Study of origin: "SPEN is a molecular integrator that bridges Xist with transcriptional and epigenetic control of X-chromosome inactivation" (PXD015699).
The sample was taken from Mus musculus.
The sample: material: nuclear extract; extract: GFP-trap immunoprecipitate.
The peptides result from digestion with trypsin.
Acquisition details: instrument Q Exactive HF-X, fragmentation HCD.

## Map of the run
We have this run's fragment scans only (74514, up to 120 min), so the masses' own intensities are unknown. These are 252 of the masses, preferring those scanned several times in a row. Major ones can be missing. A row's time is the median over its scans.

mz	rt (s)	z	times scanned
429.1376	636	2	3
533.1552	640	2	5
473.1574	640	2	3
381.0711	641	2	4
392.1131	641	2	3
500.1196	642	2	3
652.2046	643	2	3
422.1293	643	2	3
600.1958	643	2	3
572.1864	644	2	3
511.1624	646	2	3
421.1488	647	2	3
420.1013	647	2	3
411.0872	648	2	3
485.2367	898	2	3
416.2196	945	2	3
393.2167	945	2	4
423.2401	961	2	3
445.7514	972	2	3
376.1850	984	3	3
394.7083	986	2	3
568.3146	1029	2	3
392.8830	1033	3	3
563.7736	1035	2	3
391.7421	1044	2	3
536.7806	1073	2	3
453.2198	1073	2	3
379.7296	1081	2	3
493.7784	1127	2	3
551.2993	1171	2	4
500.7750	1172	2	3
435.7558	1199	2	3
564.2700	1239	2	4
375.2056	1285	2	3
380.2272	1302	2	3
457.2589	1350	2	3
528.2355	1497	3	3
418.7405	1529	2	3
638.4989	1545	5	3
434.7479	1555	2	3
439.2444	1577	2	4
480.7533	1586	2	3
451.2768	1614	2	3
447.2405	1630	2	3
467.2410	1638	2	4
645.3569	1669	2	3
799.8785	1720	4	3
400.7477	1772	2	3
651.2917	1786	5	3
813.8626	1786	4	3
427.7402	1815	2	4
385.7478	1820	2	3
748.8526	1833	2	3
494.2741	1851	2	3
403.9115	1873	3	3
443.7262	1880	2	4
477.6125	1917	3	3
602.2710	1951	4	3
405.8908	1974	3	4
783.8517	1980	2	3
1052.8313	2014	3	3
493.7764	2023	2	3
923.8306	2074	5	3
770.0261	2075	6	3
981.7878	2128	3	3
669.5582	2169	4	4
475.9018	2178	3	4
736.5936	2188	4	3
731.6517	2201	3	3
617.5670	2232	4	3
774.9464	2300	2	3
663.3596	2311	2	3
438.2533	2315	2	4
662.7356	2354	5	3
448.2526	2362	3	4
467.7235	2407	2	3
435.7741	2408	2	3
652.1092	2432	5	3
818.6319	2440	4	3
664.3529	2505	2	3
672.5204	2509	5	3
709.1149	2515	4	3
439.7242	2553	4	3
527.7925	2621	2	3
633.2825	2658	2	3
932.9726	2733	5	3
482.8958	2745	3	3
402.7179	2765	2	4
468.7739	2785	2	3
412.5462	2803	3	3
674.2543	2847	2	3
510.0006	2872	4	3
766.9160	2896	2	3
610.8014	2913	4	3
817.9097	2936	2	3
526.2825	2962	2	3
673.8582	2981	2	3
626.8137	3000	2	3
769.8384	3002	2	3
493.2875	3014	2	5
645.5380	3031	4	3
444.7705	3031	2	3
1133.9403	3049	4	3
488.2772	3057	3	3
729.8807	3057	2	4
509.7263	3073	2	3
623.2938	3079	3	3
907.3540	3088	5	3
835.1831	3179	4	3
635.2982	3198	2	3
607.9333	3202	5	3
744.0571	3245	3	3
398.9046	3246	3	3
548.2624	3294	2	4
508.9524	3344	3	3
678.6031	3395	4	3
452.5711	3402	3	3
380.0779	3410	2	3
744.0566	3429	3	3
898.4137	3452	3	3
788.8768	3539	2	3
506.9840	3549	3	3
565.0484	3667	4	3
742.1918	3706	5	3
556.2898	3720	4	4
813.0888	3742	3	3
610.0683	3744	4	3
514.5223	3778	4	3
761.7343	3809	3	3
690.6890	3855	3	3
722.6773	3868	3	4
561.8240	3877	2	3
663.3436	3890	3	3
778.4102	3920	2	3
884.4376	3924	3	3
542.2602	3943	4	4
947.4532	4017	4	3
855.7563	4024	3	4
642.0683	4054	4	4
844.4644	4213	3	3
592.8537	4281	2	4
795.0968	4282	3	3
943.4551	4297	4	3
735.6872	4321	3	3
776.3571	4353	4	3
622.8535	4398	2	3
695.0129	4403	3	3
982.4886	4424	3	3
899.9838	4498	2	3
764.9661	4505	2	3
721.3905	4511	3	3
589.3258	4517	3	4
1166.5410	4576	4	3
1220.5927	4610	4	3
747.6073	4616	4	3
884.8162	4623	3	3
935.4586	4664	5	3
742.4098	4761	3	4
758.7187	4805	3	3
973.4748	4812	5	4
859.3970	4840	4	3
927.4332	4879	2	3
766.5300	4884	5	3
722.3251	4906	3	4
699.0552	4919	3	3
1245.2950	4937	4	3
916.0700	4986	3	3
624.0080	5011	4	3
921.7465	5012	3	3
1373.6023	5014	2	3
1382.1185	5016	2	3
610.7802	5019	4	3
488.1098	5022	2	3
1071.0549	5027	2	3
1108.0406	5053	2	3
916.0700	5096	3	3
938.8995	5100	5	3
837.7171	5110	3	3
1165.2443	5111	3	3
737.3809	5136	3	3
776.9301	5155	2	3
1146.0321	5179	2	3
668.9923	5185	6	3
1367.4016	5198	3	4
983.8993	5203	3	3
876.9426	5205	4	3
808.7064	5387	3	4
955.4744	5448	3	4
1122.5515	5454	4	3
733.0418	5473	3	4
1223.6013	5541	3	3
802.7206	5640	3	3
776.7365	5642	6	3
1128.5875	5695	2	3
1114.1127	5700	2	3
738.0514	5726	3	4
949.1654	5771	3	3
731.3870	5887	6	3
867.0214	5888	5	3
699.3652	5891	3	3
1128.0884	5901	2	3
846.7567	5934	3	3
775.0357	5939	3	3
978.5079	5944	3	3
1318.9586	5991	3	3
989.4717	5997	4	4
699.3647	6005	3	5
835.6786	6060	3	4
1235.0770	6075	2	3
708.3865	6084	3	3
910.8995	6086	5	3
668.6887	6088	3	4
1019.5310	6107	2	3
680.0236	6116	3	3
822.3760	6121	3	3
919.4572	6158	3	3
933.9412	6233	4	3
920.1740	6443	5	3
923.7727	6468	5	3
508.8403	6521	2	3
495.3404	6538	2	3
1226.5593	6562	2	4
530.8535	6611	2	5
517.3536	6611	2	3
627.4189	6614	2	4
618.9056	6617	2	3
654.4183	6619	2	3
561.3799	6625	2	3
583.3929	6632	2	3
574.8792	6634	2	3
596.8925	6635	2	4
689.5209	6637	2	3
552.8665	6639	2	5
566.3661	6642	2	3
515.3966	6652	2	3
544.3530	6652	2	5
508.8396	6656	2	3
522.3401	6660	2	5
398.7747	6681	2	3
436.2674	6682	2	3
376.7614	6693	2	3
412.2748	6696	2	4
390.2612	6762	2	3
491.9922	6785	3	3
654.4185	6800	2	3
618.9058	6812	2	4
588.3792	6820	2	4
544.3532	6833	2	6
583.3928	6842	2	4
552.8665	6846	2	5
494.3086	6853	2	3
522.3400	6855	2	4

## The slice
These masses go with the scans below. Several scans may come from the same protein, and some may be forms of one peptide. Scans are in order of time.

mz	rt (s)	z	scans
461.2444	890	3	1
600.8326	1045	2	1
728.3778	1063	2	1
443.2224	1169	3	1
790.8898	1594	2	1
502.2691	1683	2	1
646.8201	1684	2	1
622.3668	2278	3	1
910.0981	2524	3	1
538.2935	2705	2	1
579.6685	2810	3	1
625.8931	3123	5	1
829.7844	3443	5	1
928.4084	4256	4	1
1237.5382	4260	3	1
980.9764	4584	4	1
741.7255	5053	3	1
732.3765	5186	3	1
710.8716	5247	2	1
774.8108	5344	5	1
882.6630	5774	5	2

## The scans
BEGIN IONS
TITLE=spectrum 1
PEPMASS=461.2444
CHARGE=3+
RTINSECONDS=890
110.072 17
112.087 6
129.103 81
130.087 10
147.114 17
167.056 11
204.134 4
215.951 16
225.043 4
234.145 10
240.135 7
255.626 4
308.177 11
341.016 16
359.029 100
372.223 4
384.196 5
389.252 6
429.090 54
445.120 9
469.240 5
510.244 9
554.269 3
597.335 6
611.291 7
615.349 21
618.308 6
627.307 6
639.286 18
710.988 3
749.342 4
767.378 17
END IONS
Assigned peaks: 147.114 y1 | 389.252 y4 | 615.349 y6 | 308.177 y6^2+ | 372.223 y7^2+ | 510.244 b4 | 255.626 b4^2+ | 639.286 b5 | 767.378 b6 | 384.196 b6^2+ | 554.269 b10^2+ | 618.308 b11^2+ | 129.103 y1-H2O | 130.087 y1-NH3 | 597.335 y6-H2O | 611.291 a5 | 469.240 int(PEGGK) | 110.072 imm. H | 112.087 imm. R-NH3
What it could be:
#1 RHSEEKPEGGKK, 0.99

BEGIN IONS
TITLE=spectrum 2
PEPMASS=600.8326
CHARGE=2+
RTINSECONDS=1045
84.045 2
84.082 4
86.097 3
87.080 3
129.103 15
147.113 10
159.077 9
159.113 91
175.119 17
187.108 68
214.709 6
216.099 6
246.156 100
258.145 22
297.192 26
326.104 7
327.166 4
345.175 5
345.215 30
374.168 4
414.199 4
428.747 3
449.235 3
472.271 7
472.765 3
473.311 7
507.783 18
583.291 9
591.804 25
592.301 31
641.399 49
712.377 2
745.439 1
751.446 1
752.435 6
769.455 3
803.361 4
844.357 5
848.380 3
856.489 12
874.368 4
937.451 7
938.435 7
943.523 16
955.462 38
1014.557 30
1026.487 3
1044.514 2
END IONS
Assigned peaks: 147.113 y1 | 345.215 y3 | 473.311 y4 | 641.399 y6 | 769.455 y7 | 856.489 y8 | 428.747 y8^2+ | 943.523 y9 | 472.271 y9^2+ | 1014.557 y10 | 507.783 y10^2+ | 187.108 b2 | 258.145 b3 | 345.175 b4 | 129.103 y1-H2O | 751.446 y7-H2O | 752.435 y7-NH3 | 327.166 b4-H2O | 414.199 b5-H2O | 159.113 a2 | 159.077 int(AS) | 216.099 int(SQ) | 297.192 int(PAK) | 374.168 int(ASSQ) | 84.045 imm. Q-NH3 | 84.082 imm. K-NH3
What it could be:
#1 SVASSQPAKPTK, 0.99

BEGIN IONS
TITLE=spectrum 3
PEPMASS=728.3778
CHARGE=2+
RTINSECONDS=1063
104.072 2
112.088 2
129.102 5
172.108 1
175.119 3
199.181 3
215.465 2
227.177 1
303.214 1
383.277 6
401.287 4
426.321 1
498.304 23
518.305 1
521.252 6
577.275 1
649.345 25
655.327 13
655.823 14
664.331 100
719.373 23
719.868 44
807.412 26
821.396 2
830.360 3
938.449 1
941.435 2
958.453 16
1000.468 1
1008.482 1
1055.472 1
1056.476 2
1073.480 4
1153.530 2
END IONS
Assigned peaks: 303.214 y2 | 518.305 y4 | 649.345 y5 | 821.396 y7 | 958.453 y8 | 1073.480 y9 | 227.177 b2 | 383.277 b3 | 498.304 b4 | 807.412 b7 | 938.449 b8 | 577.275 b10^2+ | 655.327 b11^2+ | 129.102 y1-H2O | 941.435 y8-NH3 | 1055.472 y9-H2O | 199.181 a2 | 719.373 prec-H2O^2+ | 719.868 prec-NH3^2+ | 112.088 imm. R-NH3 | 655.823 b11^2+ isotope
What it could be:
#1 IIRDHGDMTNRK, 0.99

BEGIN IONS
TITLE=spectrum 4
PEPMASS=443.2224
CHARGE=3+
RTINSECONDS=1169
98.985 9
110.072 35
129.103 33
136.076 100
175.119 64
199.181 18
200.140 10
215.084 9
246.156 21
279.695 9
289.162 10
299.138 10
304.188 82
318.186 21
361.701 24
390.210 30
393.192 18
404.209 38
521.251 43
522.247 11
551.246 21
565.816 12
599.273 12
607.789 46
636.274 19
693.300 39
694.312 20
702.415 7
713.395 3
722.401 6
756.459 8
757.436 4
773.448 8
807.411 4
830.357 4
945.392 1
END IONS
Against scan 3, the neutral mass is about 128.10 Da lighter. Recurring here: scan 3's b7. Moved by the same mass: scan 3's y2 to 175.119 (y1 here), y4 to 390.210 (y3 here), y5 to 521.251 (y4 here), y7 to 693.300 (y6 here), y8 to 830.357 (y7 here).
Assigned peaks: 175.119 y1 | 289.162 y2 | 390.210 y3 | 521.251 y4 | 636.274 y5 | 693.300 y6 | 830.357 y7 | 945.392 y8 | 551.246 y9^2+ | 607.789 y10^2+ | 318.186 b5^2+ | 807.411 b7 | 404.209 b7^2+ | 599.273 y10-NH3^2+ | 199.181 a2 | 110.072 imm. H
What it could be:
#1 IIRDHGDMTNR, 0.99

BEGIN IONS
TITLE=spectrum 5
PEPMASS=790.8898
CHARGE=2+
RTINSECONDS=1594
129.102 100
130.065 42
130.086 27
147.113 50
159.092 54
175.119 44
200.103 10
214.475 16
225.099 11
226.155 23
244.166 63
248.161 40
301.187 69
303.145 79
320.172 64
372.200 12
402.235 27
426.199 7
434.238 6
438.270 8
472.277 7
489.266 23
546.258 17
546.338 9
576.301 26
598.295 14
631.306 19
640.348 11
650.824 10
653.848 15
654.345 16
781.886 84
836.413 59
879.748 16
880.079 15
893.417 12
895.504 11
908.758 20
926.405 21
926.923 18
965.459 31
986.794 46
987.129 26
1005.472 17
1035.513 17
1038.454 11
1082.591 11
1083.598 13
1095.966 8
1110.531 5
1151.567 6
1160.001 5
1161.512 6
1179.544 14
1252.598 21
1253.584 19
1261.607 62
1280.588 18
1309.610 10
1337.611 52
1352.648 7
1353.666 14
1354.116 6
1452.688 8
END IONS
Assigned peaks: 147.113 y1 | 244.166 y2 | 301.187 y3 | 402.235 y4 | 489.266 y5 | 576.301 y6 | 836.413 y8 | 1035.513 y10 | 1261.607 y12 | 631.306 y12^2+ | 320.172 b2 | 1005.472 b8 | 1179.544 b10 | 1280.588 b11 | 1337.611 b12 | 129.102 y1-H2O | 130.086 y1-NH3 | 226.155 y2-H2O | 303.145 b2-NH3 | 1252.598 a11 | 1309.610 a12 | 781.886 prec-H2O^2+ | 200.103 int(AQ) | 426.199 int(PEAQ)
What it could be:
#1 YRPEAQPYSSTGPK, 0.99

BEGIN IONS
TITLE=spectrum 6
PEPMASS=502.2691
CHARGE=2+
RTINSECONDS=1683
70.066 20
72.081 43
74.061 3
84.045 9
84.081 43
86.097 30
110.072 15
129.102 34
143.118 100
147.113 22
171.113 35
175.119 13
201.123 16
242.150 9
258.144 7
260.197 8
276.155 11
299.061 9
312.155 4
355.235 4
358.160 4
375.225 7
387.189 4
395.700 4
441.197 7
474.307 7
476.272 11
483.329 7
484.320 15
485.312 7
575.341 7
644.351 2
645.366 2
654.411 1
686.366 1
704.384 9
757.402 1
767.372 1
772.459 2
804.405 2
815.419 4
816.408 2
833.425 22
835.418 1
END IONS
Assigned peaks: 147.113 y1 | 276.155 y2 | 375.225 y3 | 476.272 y4 | 575.341 y5 | 704.384 y6 | 833.425 y7 | 171.113 b2 | 129.102 y1-H2O | 258.144 y2-H2O | 686.366 y6-H2O | 815.419 y7-H2O | 143.118 a2 | 201.123 int(VT) | 358.160 int(VEE) | 72.081 imm. V | 74.061 imm. T | 84.045 imm. E-H2O | 84.081 imm. K-NH3
What it could be:
#1 AVEEVTVEK, 0.99

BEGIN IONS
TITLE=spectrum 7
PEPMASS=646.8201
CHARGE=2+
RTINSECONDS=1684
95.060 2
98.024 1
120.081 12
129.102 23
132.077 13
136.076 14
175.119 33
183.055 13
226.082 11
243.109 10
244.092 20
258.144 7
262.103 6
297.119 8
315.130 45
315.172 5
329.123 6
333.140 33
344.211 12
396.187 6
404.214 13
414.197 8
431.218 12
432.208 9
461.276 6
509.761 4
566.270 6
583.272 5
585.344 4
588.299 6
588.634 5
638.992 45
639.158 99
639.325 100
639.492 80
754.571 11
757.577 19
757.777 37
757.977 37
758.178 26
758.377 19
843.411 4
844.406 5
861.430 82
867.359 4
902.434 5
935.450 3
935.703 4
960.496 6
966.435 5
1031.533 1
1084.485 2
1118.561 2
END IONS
Assigned peaks: 461.276 y4 | 861.430 y8 | 431.218 y8^2+ | 960.496 y9 | 1031.533 y10 | 1118.561 y11 | 262.103 b3 | 333.140 b4 | 432.208 b5 | 129.102 y1-H2O | 843.411 y8-H2O | 844.406 y8-NH3 | 244.092 b3-H2O | 315.130 b4-H2O | 414.197 b5-H2O | 404.214 a5 | 258.144 int(SAV)
What it could be:
#1 SSSAVPSSESLNK, 0.90

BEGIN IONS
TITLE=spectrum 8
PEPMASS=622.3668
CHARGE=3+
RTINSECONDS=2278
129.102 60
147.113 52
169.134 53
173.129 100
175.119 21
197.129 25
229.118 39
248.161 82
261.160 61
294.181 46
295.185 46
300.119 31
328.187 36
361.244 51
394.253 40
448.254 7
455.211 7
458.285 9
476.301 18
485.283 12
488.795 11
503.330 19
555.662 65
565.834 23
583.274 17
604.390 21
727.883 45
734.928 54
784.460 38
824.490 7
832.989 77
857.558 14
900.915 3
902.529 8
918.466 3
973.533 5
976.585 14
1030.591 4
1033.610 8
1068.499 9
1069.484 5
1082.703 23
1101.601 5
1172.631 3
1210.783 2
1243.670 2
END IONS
Assigned peaks: 147.113 y1 | 503.330 y4 | 857.558 y7 | 1082.703 y9 | 734.928 y12^2+ | 784.460 y13^2+ | 832.989 y14^2+ | 555.662 y14^3+ | 129.102 y1-H2O | 173.129 a2 | 455.211 int(PVEE) | 583.274 int(PVEEQ)
What it could be:
#1 SLPVEEQPKQIIVTRK, 0.99

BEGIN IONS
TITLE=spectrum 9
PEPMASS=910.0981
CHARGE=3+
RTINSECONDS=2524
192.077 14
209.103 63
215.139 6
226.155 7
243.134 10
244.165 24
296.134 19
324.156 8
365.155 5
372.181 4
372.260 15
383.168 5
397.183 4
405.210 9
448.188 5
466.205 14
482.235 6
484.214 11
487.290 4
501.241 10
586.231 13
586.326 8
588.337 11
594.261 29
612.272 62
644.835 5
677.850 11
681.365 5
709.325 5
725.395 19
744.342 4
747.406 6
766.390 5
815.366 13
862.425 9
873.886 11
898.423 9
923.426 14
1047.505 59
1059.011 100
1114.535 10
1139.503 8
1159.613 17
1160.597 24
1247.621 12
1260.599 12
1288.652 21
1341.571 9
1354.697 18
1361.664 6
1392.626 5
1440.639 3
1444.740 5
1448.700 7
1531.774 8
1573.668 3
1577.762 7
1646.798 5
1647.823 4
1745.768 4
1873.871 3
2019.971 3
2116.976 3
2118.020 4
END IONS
Assigned peaks: 244.165 y2 | 372.260 y3 | 487.290 y4 | 588.337 y5 | 725.395 y6 | 1159.613 y10 | 1288.652 y11 | 644.835 y11^2+ | 1444.740 y13 | 1531.774 y14 | 766.390 y14^2+ | 1646.798 y15 | 2019.971 y18 | 1059.011 y19^2+ | 1260.599 y23^2+ | 209.103 b2 | 296.134 b3 | 383.168 b4 | 484.214 b5 | 612.272 b6 | 709.325 b7 | 1341.571 b13 | 1440.639 b14 | 226.155 y2-H2O | 1114.535 y20-NH3^2+ | 365.155 b4-H2O | 466.205 b5-H2O | 594.261 b6-H2O | 324.156 int(PPE) | 482.235 int(HTDK)
What it could be:
#1 AHSSTQPPEFDSGVETFSVHTDKPK, 0.99

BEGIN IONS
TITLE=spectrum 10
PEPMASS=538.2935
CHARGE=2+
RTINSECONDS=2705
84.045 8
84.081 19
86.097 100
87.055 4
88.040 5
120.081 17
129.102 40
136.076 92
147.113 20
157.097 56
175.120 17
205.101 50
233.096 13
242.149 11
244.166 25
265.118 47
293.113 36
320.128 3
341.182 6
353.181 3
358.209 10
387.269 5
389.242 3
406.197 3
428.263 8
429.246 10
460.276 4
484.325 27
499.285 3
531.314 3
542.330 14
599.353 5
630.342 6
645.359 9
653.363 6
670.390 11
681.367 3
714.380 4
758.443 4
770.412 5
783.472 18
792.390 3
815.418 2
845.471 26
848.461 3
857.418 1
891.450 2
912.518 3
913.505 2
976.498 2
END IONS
Assigned peaks: 147.113 y1 | 244.166 y2 | 358.209 y3 | 429.246 y4 | 542.330 y5 | 670.390 y6 | 783.472 y7 | 912.518 y8 | 293.113 b2 | 406.197 b3 | 129.102 y1-H2O | 341.182 y3-NH3 | 653.363 y6-NH3 | 265.118 a2 | 242.149 int(LQ) | 84.045 imm. E-H2O | 84.081 imm. K-NH3 | 86.097 imm. L/I | 87.055 imm. N | 136.076 imm. Y
What it could be:
#1 YELQLANPK, 0.99

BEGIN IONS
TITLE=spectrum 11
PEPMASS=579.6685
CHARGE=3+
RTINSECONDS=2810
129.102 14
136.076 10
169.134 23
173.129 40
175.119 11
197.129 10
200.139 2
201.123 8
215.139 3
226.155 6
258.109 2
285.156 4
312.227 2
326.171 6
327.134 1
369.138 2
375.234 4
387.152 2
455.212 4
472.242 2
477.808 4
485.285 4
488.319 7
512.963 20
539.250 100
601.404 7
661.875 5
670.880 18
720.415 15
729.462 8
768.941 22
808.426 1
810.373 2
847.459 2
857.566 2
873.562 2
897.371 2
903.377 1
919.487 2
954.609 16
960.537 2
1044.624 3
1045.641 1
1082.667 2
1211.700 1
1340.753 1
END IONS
Against scan 8, the neutral mass is about 128.09 Da lighter. Shifted by that mass, divided by the ion's charge: scan 8's y4 to 375.234 (y3 here), y7 to 729.462 (y6 here), y9 to 954.609 (y8 here), y12^2+ to 670.880 (y11^2+ here), y13^2+ to 720.415 (y12^2+ here).
Assigned peaks: 175.119 y1 | 375.234 y3 | 488.319 y4 | 601.404 y5 | 729.462 y6 | 954.609 y8 | 477.808 y8^2+ | 1082.667 y9 | 1211.700 y10 | 1340.753 y11 | 670.880 y11^2+ | 720.415 y12^2+ | 768.941 y13^2+ | 512.963 y13^3+ | 201.123 b2 | 661.875 y11-H2O^2+ | 173.129 a2 | 169.134 int(PV-CO) | 197.129 int(PV) | 226.155 int(PK) | 258.109 int(EQ) | 326.171 int(PVE) | 369.138 int(EEQ-H2O) | 387.152 int(EEQ) | 455.212 int(PVEE)
What it could be:
#1 SLPVEEQPKQIIVTR, 0.99

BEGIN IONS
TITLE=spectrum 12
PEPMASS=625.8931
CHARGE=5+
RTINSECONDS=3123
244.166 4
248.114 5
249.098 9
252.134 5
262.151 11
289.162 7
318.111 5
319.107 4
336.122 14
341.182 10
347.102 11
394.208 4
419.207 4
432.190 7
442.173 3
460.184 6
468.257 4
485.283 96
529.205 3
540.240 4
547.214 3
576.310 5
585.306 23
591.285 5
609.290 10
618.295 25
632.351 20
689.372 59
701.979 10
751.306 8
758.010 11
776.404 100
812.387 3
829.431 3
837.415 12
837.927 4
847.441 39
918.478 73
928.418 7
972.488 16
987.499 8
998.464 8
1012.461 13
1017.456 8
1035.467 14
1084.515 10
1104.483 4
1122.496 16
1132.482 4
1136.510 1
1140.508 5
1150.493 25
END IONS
Assigned peaks: 262.151 y2 | 540.240 y4 | 837.415 y7 | 419.207 y7^2+ | 987.499 y9-H2O | 248.114 b2-H2O | 249.098 b2-NH3 | 1104.483 b10-NH3 | 1136.510 b19-NH3^2+
What it could be:
#1 QHPEEASERGYFQRFEEPAPLSYDSR, 0.60
#2 anything else, 0.40

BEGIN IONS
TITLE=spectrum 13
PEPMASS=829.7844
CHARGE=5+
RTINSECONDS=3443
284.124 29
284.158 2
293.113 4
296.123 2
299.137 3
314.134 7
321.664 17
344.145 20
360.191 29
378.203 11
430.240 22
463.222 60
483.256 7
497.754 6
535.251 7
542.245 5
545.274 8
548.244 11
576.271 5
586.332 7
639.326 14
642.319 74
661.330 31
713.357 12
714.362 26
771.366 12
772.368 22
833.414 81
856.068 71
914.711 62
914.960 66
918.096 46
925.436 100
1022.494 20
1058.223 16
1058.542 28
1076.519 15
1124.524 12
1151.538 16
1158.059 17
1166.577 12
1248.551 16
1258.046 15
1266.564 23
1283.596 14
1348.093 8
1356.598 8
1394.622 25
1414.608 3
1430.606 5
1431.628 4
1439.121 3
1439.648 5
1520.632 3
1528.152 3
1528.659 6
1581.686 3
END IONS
Assigned peaks: 639.326 y10^2+ | 833.414 y13^2+ | 1076.519 y17^2+ | 1158.059 y18^2+ | 772.368 y18^3+ | 548.244 b4 | 661.330 b5 | 1022.494 b8 | 1151.538 b9 | 576.271 b9^2+ | 1266.564 b10 | 1394.622 b11 | 1248.551 b10-H2O
What it could be:
#1 FEDRIPTYEDQWSYYDDKQPYQPRPFENQHPR, 0.90

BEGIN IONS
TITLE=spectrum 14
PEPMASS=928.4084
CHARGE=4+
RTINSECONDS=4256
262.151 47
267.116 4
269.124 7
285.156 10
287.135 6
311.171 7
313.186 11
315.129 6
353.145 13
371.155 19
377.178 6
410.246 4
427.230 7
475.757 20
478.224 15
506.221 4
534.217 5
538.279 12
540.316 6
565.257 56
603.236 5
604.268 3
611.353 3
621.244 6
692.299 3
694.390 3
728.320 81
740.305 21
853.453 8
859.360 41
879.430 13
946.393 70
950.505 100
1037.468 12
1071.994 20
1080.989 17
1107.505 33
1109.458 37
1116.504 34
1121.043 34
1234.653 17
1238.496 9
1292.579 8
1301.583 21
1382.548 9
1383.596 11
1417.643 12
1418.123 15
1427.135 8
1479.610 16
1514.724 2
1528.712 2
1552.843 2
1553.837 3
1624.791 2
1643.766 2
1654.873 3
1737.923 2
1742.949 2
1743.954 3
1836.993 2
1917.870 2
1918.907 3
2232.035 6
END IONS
Assigned peaks: 262.151 y2 | 377.178 y3 | 478.224 y4 | 565.257 y5 | 728.320 y6 | 859.360 y7 | 946.393 y8 | 1109.458 y9 | 1238.496 y10 | 1382.548 y12 | 1479.610 y13 | 740.305 y13^2+ | 315.129 b4 | 1037.468 b19^2+ | 1080.989 b20^2+ | 1116.504 b21^2+ | 1301.583 b25^2+ | 1107.505 b21-H2O^2+ | 1292.579 b25-H2O^2+ | 1418.123 b27-NH3^2+ | 287.135 a4 | 371.155 int(PGSE) | 534.217 int(PGSEY)
What it could be:
#1 ADGATSDDLDLHDDRLSYLSAPGSEYSMYSTDSR, 0.90

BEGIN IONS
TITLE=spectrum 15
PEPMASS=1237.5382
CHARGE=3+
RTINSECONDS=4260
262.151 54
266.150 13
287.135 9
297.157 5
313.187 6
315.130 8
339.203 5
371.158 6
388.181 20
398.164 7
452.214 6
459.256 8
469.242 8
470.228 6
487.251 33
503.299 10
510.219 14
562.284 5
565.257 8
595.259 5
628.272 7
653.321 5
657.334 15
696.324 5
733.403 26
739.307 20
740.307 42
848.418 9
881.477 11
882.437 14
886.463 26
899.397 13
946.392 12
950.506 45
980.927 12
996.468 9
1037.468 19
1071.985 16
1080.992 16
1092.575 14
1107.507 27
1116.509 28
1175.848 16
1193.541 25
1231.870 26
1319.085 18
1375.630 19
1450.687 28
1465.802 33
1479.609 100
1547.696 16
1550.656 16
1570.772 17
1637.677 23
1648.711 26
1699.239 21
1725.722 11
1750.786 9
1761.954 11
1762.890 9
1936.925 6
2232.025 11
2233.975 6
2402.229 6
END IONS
The same neutral mass as scan 14, at another charge and at about the same time. Shared peaks include scan 14's b19^2+, b20^2+, b21^2+, y2, y5, y8, y13 and y13^2+.
Assigned peaks: 262.151 y2 | 565.257 y5 | 946.392 y8 | 1479.609 y13 | 740.307 y13^2+ | 1550.656 y14 | 1637.677 y15 | 1750.786 y16 | 1319.085 y23^2+ | 1375.630 y24^2+ | 315.130 b4 | 899.397 b17^2+ | 980.927 b18^2+ | 1037.468 b19^2+ | 1080.992 b20^2+ | 2232.025 b21 | 1116.509 b21^2+ | 1193.541 b23^2+ | 398.164 b5-H2O | 1071.985 b20-H2O^2+ | 1107.507 b21-H2O^2+ | 287.135 a4 | 1231.870 prec-NH3^3+ | 371.158 int(PGSE)
What it could be:
#1 ADGATSDDLDLHDDRLSYLSAPGSEYSMYSTDSR, 0.90

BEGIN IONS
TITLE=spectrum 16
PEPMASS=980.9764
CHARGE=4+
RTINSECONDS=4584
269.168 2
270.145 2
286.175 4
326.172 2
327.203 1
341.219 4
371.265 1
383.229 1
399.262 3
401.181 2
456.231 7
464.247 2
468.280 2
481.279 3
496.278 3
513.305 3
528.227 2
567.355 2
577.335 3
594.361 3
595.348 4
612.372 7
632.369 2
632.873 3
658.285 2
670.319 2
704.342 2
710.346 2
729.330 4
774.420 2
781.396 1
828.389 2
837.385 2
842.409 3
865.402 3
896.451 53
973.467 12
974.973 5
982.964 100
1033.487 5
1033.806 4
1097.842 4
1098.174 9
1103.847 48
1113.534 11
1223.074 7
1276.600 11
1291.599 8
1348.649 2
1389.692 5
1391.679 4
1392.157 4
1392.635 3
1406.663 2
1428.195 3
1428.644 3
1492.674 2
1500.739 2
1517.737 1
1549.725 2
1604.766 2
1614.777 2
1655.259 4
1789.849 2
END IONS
Assigned peaks: 456.231 y4 | 658.285 y6 | 729.330 y7 | 842.409 y8 | 1614.777 y15 | 865.402 y16^2+ | 1223.074 y23^2+ | 1291.599 y24^2+ | 1391.679 y26^2+ | 1492.674 y28^2+ | 1655.259 y31^2+ | 1103.847 y31^3+ | 286.175 b3 | 399.262 b4 | 513.305 b5 | 612.372 b6 | 496.278 b5-NH3 | 594.361 b6-H2O | 595.348 b6-NH3 | 371.265 a4 | 326.172 int(PDL) | 327.203 int(LNV) | 341.219 int(LLN) | 401.181 int(ERD) | 528.227 int(PDLSD)
What it could be:
#1 ATLLNVPDLSDSIHSANASERDDISEIQSLASDHSGR, 0.90

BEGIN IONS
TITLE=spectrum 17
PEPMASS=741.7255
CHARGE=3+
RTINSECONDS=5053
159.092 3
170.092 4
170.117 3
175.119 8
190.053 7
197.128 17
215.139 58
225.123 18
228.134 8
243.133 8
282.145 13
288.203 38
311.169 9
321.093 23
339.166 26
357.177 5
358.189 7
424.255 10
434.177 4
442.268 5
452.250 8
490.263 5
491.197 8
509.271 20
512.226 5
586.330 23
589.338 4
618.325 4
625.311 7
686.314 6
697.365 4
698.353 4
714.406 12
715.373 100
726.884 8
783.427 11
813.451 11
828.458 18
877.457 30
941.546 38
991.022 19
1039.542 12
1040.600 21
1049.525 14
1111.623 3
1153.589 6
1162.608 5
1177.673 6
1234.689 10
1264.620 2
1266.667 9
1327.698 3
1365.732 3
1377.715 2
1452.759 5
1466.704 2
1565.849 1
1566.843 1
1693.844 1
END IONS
Assigned peaks: 175.119 y1 | 288.203 y2 | 490.263 y4 | 618.325 y5 | 715.373 y6 | 358.189 y6^2+ | 828.458 y7 | 941.546 y8 | 1177.673 y10 | 589.338 y10^2+ | 1234.689 y11 | 1365.732 y12 | 1452.759 y13 | 726.884 y13^2+ | 1565.849 y14 | 783.427 y14^2+ | 877.457 y16^2+ | 991.022 y19^2+ | 243.133 b2 | 357.177 b4 | 698.353 b14^2+ | 697.365 y6-H2O | 225.123 b2-H2O | 282.145 b3-H2O | 339.166 b4-H2O | 452.250 b5-H2O | 509.271 b6-H2O | 1264.620 b13-H2O | 215.139 a2 | 228.134 int(LGG) | 1566.843 y14 isotope
What it could be:
#1 ELGGLGMLSMGHVLIPQSDLR, 0.99

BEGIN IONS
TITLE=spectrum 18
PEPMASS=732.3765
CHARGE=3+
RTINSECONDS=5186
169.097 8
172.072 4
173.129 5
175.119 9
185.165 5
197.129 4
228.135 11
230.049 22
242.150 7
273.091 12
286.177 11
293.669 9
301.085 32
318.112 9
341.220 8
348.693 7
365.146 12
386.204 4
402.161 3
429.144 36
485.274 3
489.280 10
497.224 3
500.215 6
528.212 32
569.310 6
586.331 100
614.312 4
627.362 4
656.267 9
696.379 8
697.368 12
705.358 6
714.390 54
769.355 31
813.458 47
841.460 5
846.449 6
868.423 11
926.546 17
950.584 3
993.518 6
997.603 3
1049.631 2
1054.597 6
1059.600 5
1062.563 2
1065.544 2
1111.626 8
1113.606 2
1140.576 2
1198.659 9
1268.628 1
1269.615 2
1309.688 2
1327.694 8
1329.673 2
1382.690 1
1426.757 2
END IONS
Assigned peaks: 286.177 y3 | 485.274 y5 | 846.449 b7 | 993.518 b8 | 1140.576 b9 | 1382.690 b11
What it could be:
#1 IRENVSFFFQNITNQAPAV, 0.90

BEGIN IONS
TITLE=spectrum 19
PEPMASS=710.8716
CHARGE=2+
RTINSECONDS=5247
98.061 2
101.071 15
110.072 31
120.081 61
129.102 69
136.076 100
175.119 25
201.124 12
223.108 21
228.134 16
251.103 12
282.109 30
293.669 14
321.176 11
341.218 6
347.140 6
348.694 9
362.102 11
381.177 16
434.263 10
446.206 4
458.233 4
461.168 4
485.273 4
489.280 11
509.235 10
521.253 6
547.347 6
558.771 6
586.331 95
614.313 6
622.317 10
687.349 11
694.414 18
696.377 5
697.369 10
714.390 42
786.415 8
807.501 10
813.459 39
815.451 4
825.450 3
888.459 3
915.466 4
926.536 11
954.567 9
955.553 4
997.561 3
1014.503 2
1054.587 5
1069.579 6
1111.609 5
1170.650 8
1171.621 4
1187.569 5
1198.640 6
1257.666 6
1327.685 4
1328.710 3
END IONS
Assigned peaks: 321.176 y3 | 434.263 y4 | 547.347 y5 | 694.414 y6 | 807.501 y7 | 954.567 y8 | 1069.579 y9 | 1170.650 y10 | 1257.666 y11 | 251.103 b2 | 129.102 y1-H2O | 223.108 a2 | 120.081 imm. F | 136.076 imm. Y
What it could be:
#1 YSTDFIFLLSSK, 0.99

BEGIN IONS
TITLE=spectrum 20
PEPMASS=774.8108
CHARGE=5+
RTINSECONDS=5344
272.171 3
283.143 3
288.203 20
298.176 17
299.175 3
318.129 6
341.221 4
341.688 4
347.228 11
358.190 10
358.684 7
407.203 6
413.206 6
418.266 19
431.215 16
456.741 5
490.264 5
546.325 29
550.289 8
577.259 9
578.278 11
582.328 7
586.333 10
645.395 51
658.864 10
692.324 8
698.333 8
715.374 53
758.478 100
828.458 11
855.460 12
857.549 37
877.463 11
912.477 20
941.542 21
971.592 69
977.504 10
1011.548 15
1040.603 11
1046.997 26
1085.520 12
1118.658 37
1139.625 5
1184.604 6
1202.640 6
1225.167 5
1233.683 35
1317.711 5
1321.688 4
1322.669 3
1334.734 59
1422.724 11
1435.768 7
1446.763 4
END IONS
Compared with scan 17, this peptide measures about 1646.86 Da heavier. Recurring here: that scan's y2, y4, y6, y6^2+, y7, y8 and y16^2+.
Assigned peaks: 288.203 y2 | 490.264 y4 | 715.374 y6 | 358.190 y6^2+ | 828.458 y7 | 941.542 y8 | 1040.603 y9 | 877.463 y16^2+ | 358.684 b6^2+ | 407.203 b7^2+ | 912.477 b8 | 456.741 b8^2+ | 1011.548 b9 | 1321.688 b11 | 1422.724 b12 | 341.221 int(LGGL) | 582.328 int(PKELGG)
What it could be:
#1 MPSRFPPVVFYTPKELGGLGMLSMGHVLIPQSDLR, 0.90
Apparently also in the isolation window: LTTDFNVIVQALSK [z=2] - 347.228 y3 | 418.266 y4 | 431.215 b4 | 546.325 y5 | 645.395 y6 | 692.324 b6 | 758.478 y7 | 857.549 y8 | 971.592 y9 | 1118.658 y10 | 1202.640 b11 | 1233.683 y11 | 1334.734 y12

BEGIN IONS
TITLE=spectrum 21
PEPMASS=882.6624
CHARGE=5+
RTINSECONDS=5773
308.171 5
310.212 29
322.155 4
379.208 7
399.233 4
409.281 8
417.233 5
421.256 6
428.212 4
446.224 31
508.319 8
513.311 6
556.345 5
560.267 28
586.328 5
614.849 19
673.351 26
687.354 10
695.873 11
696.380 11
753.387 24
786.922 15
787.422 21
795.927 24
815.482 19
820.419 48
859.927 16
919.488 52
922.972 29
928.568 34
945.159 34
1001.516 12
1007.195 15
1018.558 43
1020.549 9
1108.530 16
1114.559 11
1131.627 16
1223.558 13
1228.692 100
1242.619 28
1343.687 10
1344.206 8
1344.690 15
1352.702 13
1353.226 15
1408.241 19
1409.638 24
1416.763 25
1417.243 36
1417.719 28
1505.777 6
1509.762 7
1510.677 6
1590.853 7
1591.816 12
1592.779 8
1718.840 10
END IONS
Assigned peaks: 446.224 y4 | 560.267 y5 | 673.351 y6 | 820.419 y7 | 919.488 y8 | 1018.558 y9 | 1131.627 y10 | 1228.692 y11 | 614.849 y11^2+ | 696.380 y12^2+ | 1007.195 y26^3+ | 695.873 b12^2+ | 1590.853 b14 | 795.927 b14^2+ | 1352.702 b24^2+ | 1509.762 b26^2+ | 428.212 y4-H2O | 687.354 b12-NH3^2+ | 786.922 b14-H2O^2+ | 787.422 b14-NH3^2+ | 1343.687 b24-H2O^2+ | 1344.206 b24-NH3^2+ | 310.212 int(PIV) | 409.281 int(PIVV) | 556.345 int(PIVVF)
What it could be:
#1 QIIDQDKHALLDVTPNAVDRLNYAQWYPIVVFLNPDSK, 0.90

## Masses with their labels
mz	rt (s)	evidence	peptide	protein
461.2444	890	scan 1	RHSEEKPEGGKK	Pphln1-ps1
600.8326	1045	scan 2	SVASSQPAKPTK	Tjp1
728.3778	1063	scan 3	IIRDHGDMTNRK	Prpf8
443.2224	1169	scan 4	IIRDHGDMTNR	Prpf8
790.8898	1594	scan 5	YRPEAQPYSSTGPK	Tjp1
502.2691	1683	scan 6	AVEEVTVEK	Tjp1
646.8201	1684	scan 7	SSSAVPSSESLNK	Pphln1-ps1
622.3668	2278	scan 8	SLPVEEQPKQIIVTRK	Prpf8
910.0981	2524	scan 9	AHSSTQPPEFDSGVETFSVHTDKPK	Tjp1
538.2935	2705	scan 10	YELQLANPK	Prpf8
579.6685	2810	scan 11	SLPVEEQPKQIIVTR	Prpf8
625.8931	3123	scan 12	QHPEEASERGYFQRFEEPAPLSYDSR (uncertain)	Tjp1, if the peptide is right
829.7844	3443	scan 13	FEDRIPTYEDQWSYYDDKQPYQPRPFENQHPR	Tjp1
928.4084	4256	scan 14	ADGATSDDLDLHDDRLSYLSAPGSEYSMYSTDSR	Tjp1
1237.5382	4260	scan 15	ADGATSDDLDLHDDRLSYLSAPGSEYSMYSTDSR	Tjp1
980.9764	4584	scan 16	ATLLNVPDLSDSIHSANASERDDISEIQSLASDHSGR	Tjp1
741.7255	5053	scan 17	ELGGLGMLSMGHVLIPQSDLR	Prpf8
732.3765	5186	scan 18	IRENVSFFFQNITNQAPAV	Rad54b
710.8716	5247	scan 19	YSTDFIFLLSSK	Rad54b
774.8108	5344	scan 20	MPSRFPPVVFYTPKELGGLGMLSMGHVLIPQSDLR	Prpf8
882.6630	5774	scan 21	QIIDQDKHALLDVTPNAVDRLNYAQWYPIVVFLNPDSK	Tjp1

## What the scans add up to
- Scans 1 and 7: 2 peptides of Periphilin-1 C-terminal domain-containing protein (Pphln1-ps1, Q9CZ70). These scans cover residues 135-146 and 162-174 of its 312 residues.
- Scans 2, 5, 6, 9, 13, 14, 15, 16 and 21: 8 peptides of Tight junction protein 1 (Tjp1, P39447). These scans cover residues 175-186, 266-302, 366-374, 696-733, 805-838, 1080-1111, 1170-1183 and 1574-1598 of its 1745 residues. Scan 12 may belong here too.
- Scans 3, 4, 8, 10, 11, 17 and 20: 7 peptides of Pre-mRNA-processing-splicing factor 8 (Prpf8, Q99PV0). These scans cover residues 69-80, 1307-1341, 1851-1866 and 2294-2302 of its 2335 residues.
- Scans 18 and 19: 2 peptides of DNA repair and recombination protein RAD54B (Rad54b, Q6PFE3). These scans cover residues 688-699 and 868-886 of its 886 residues.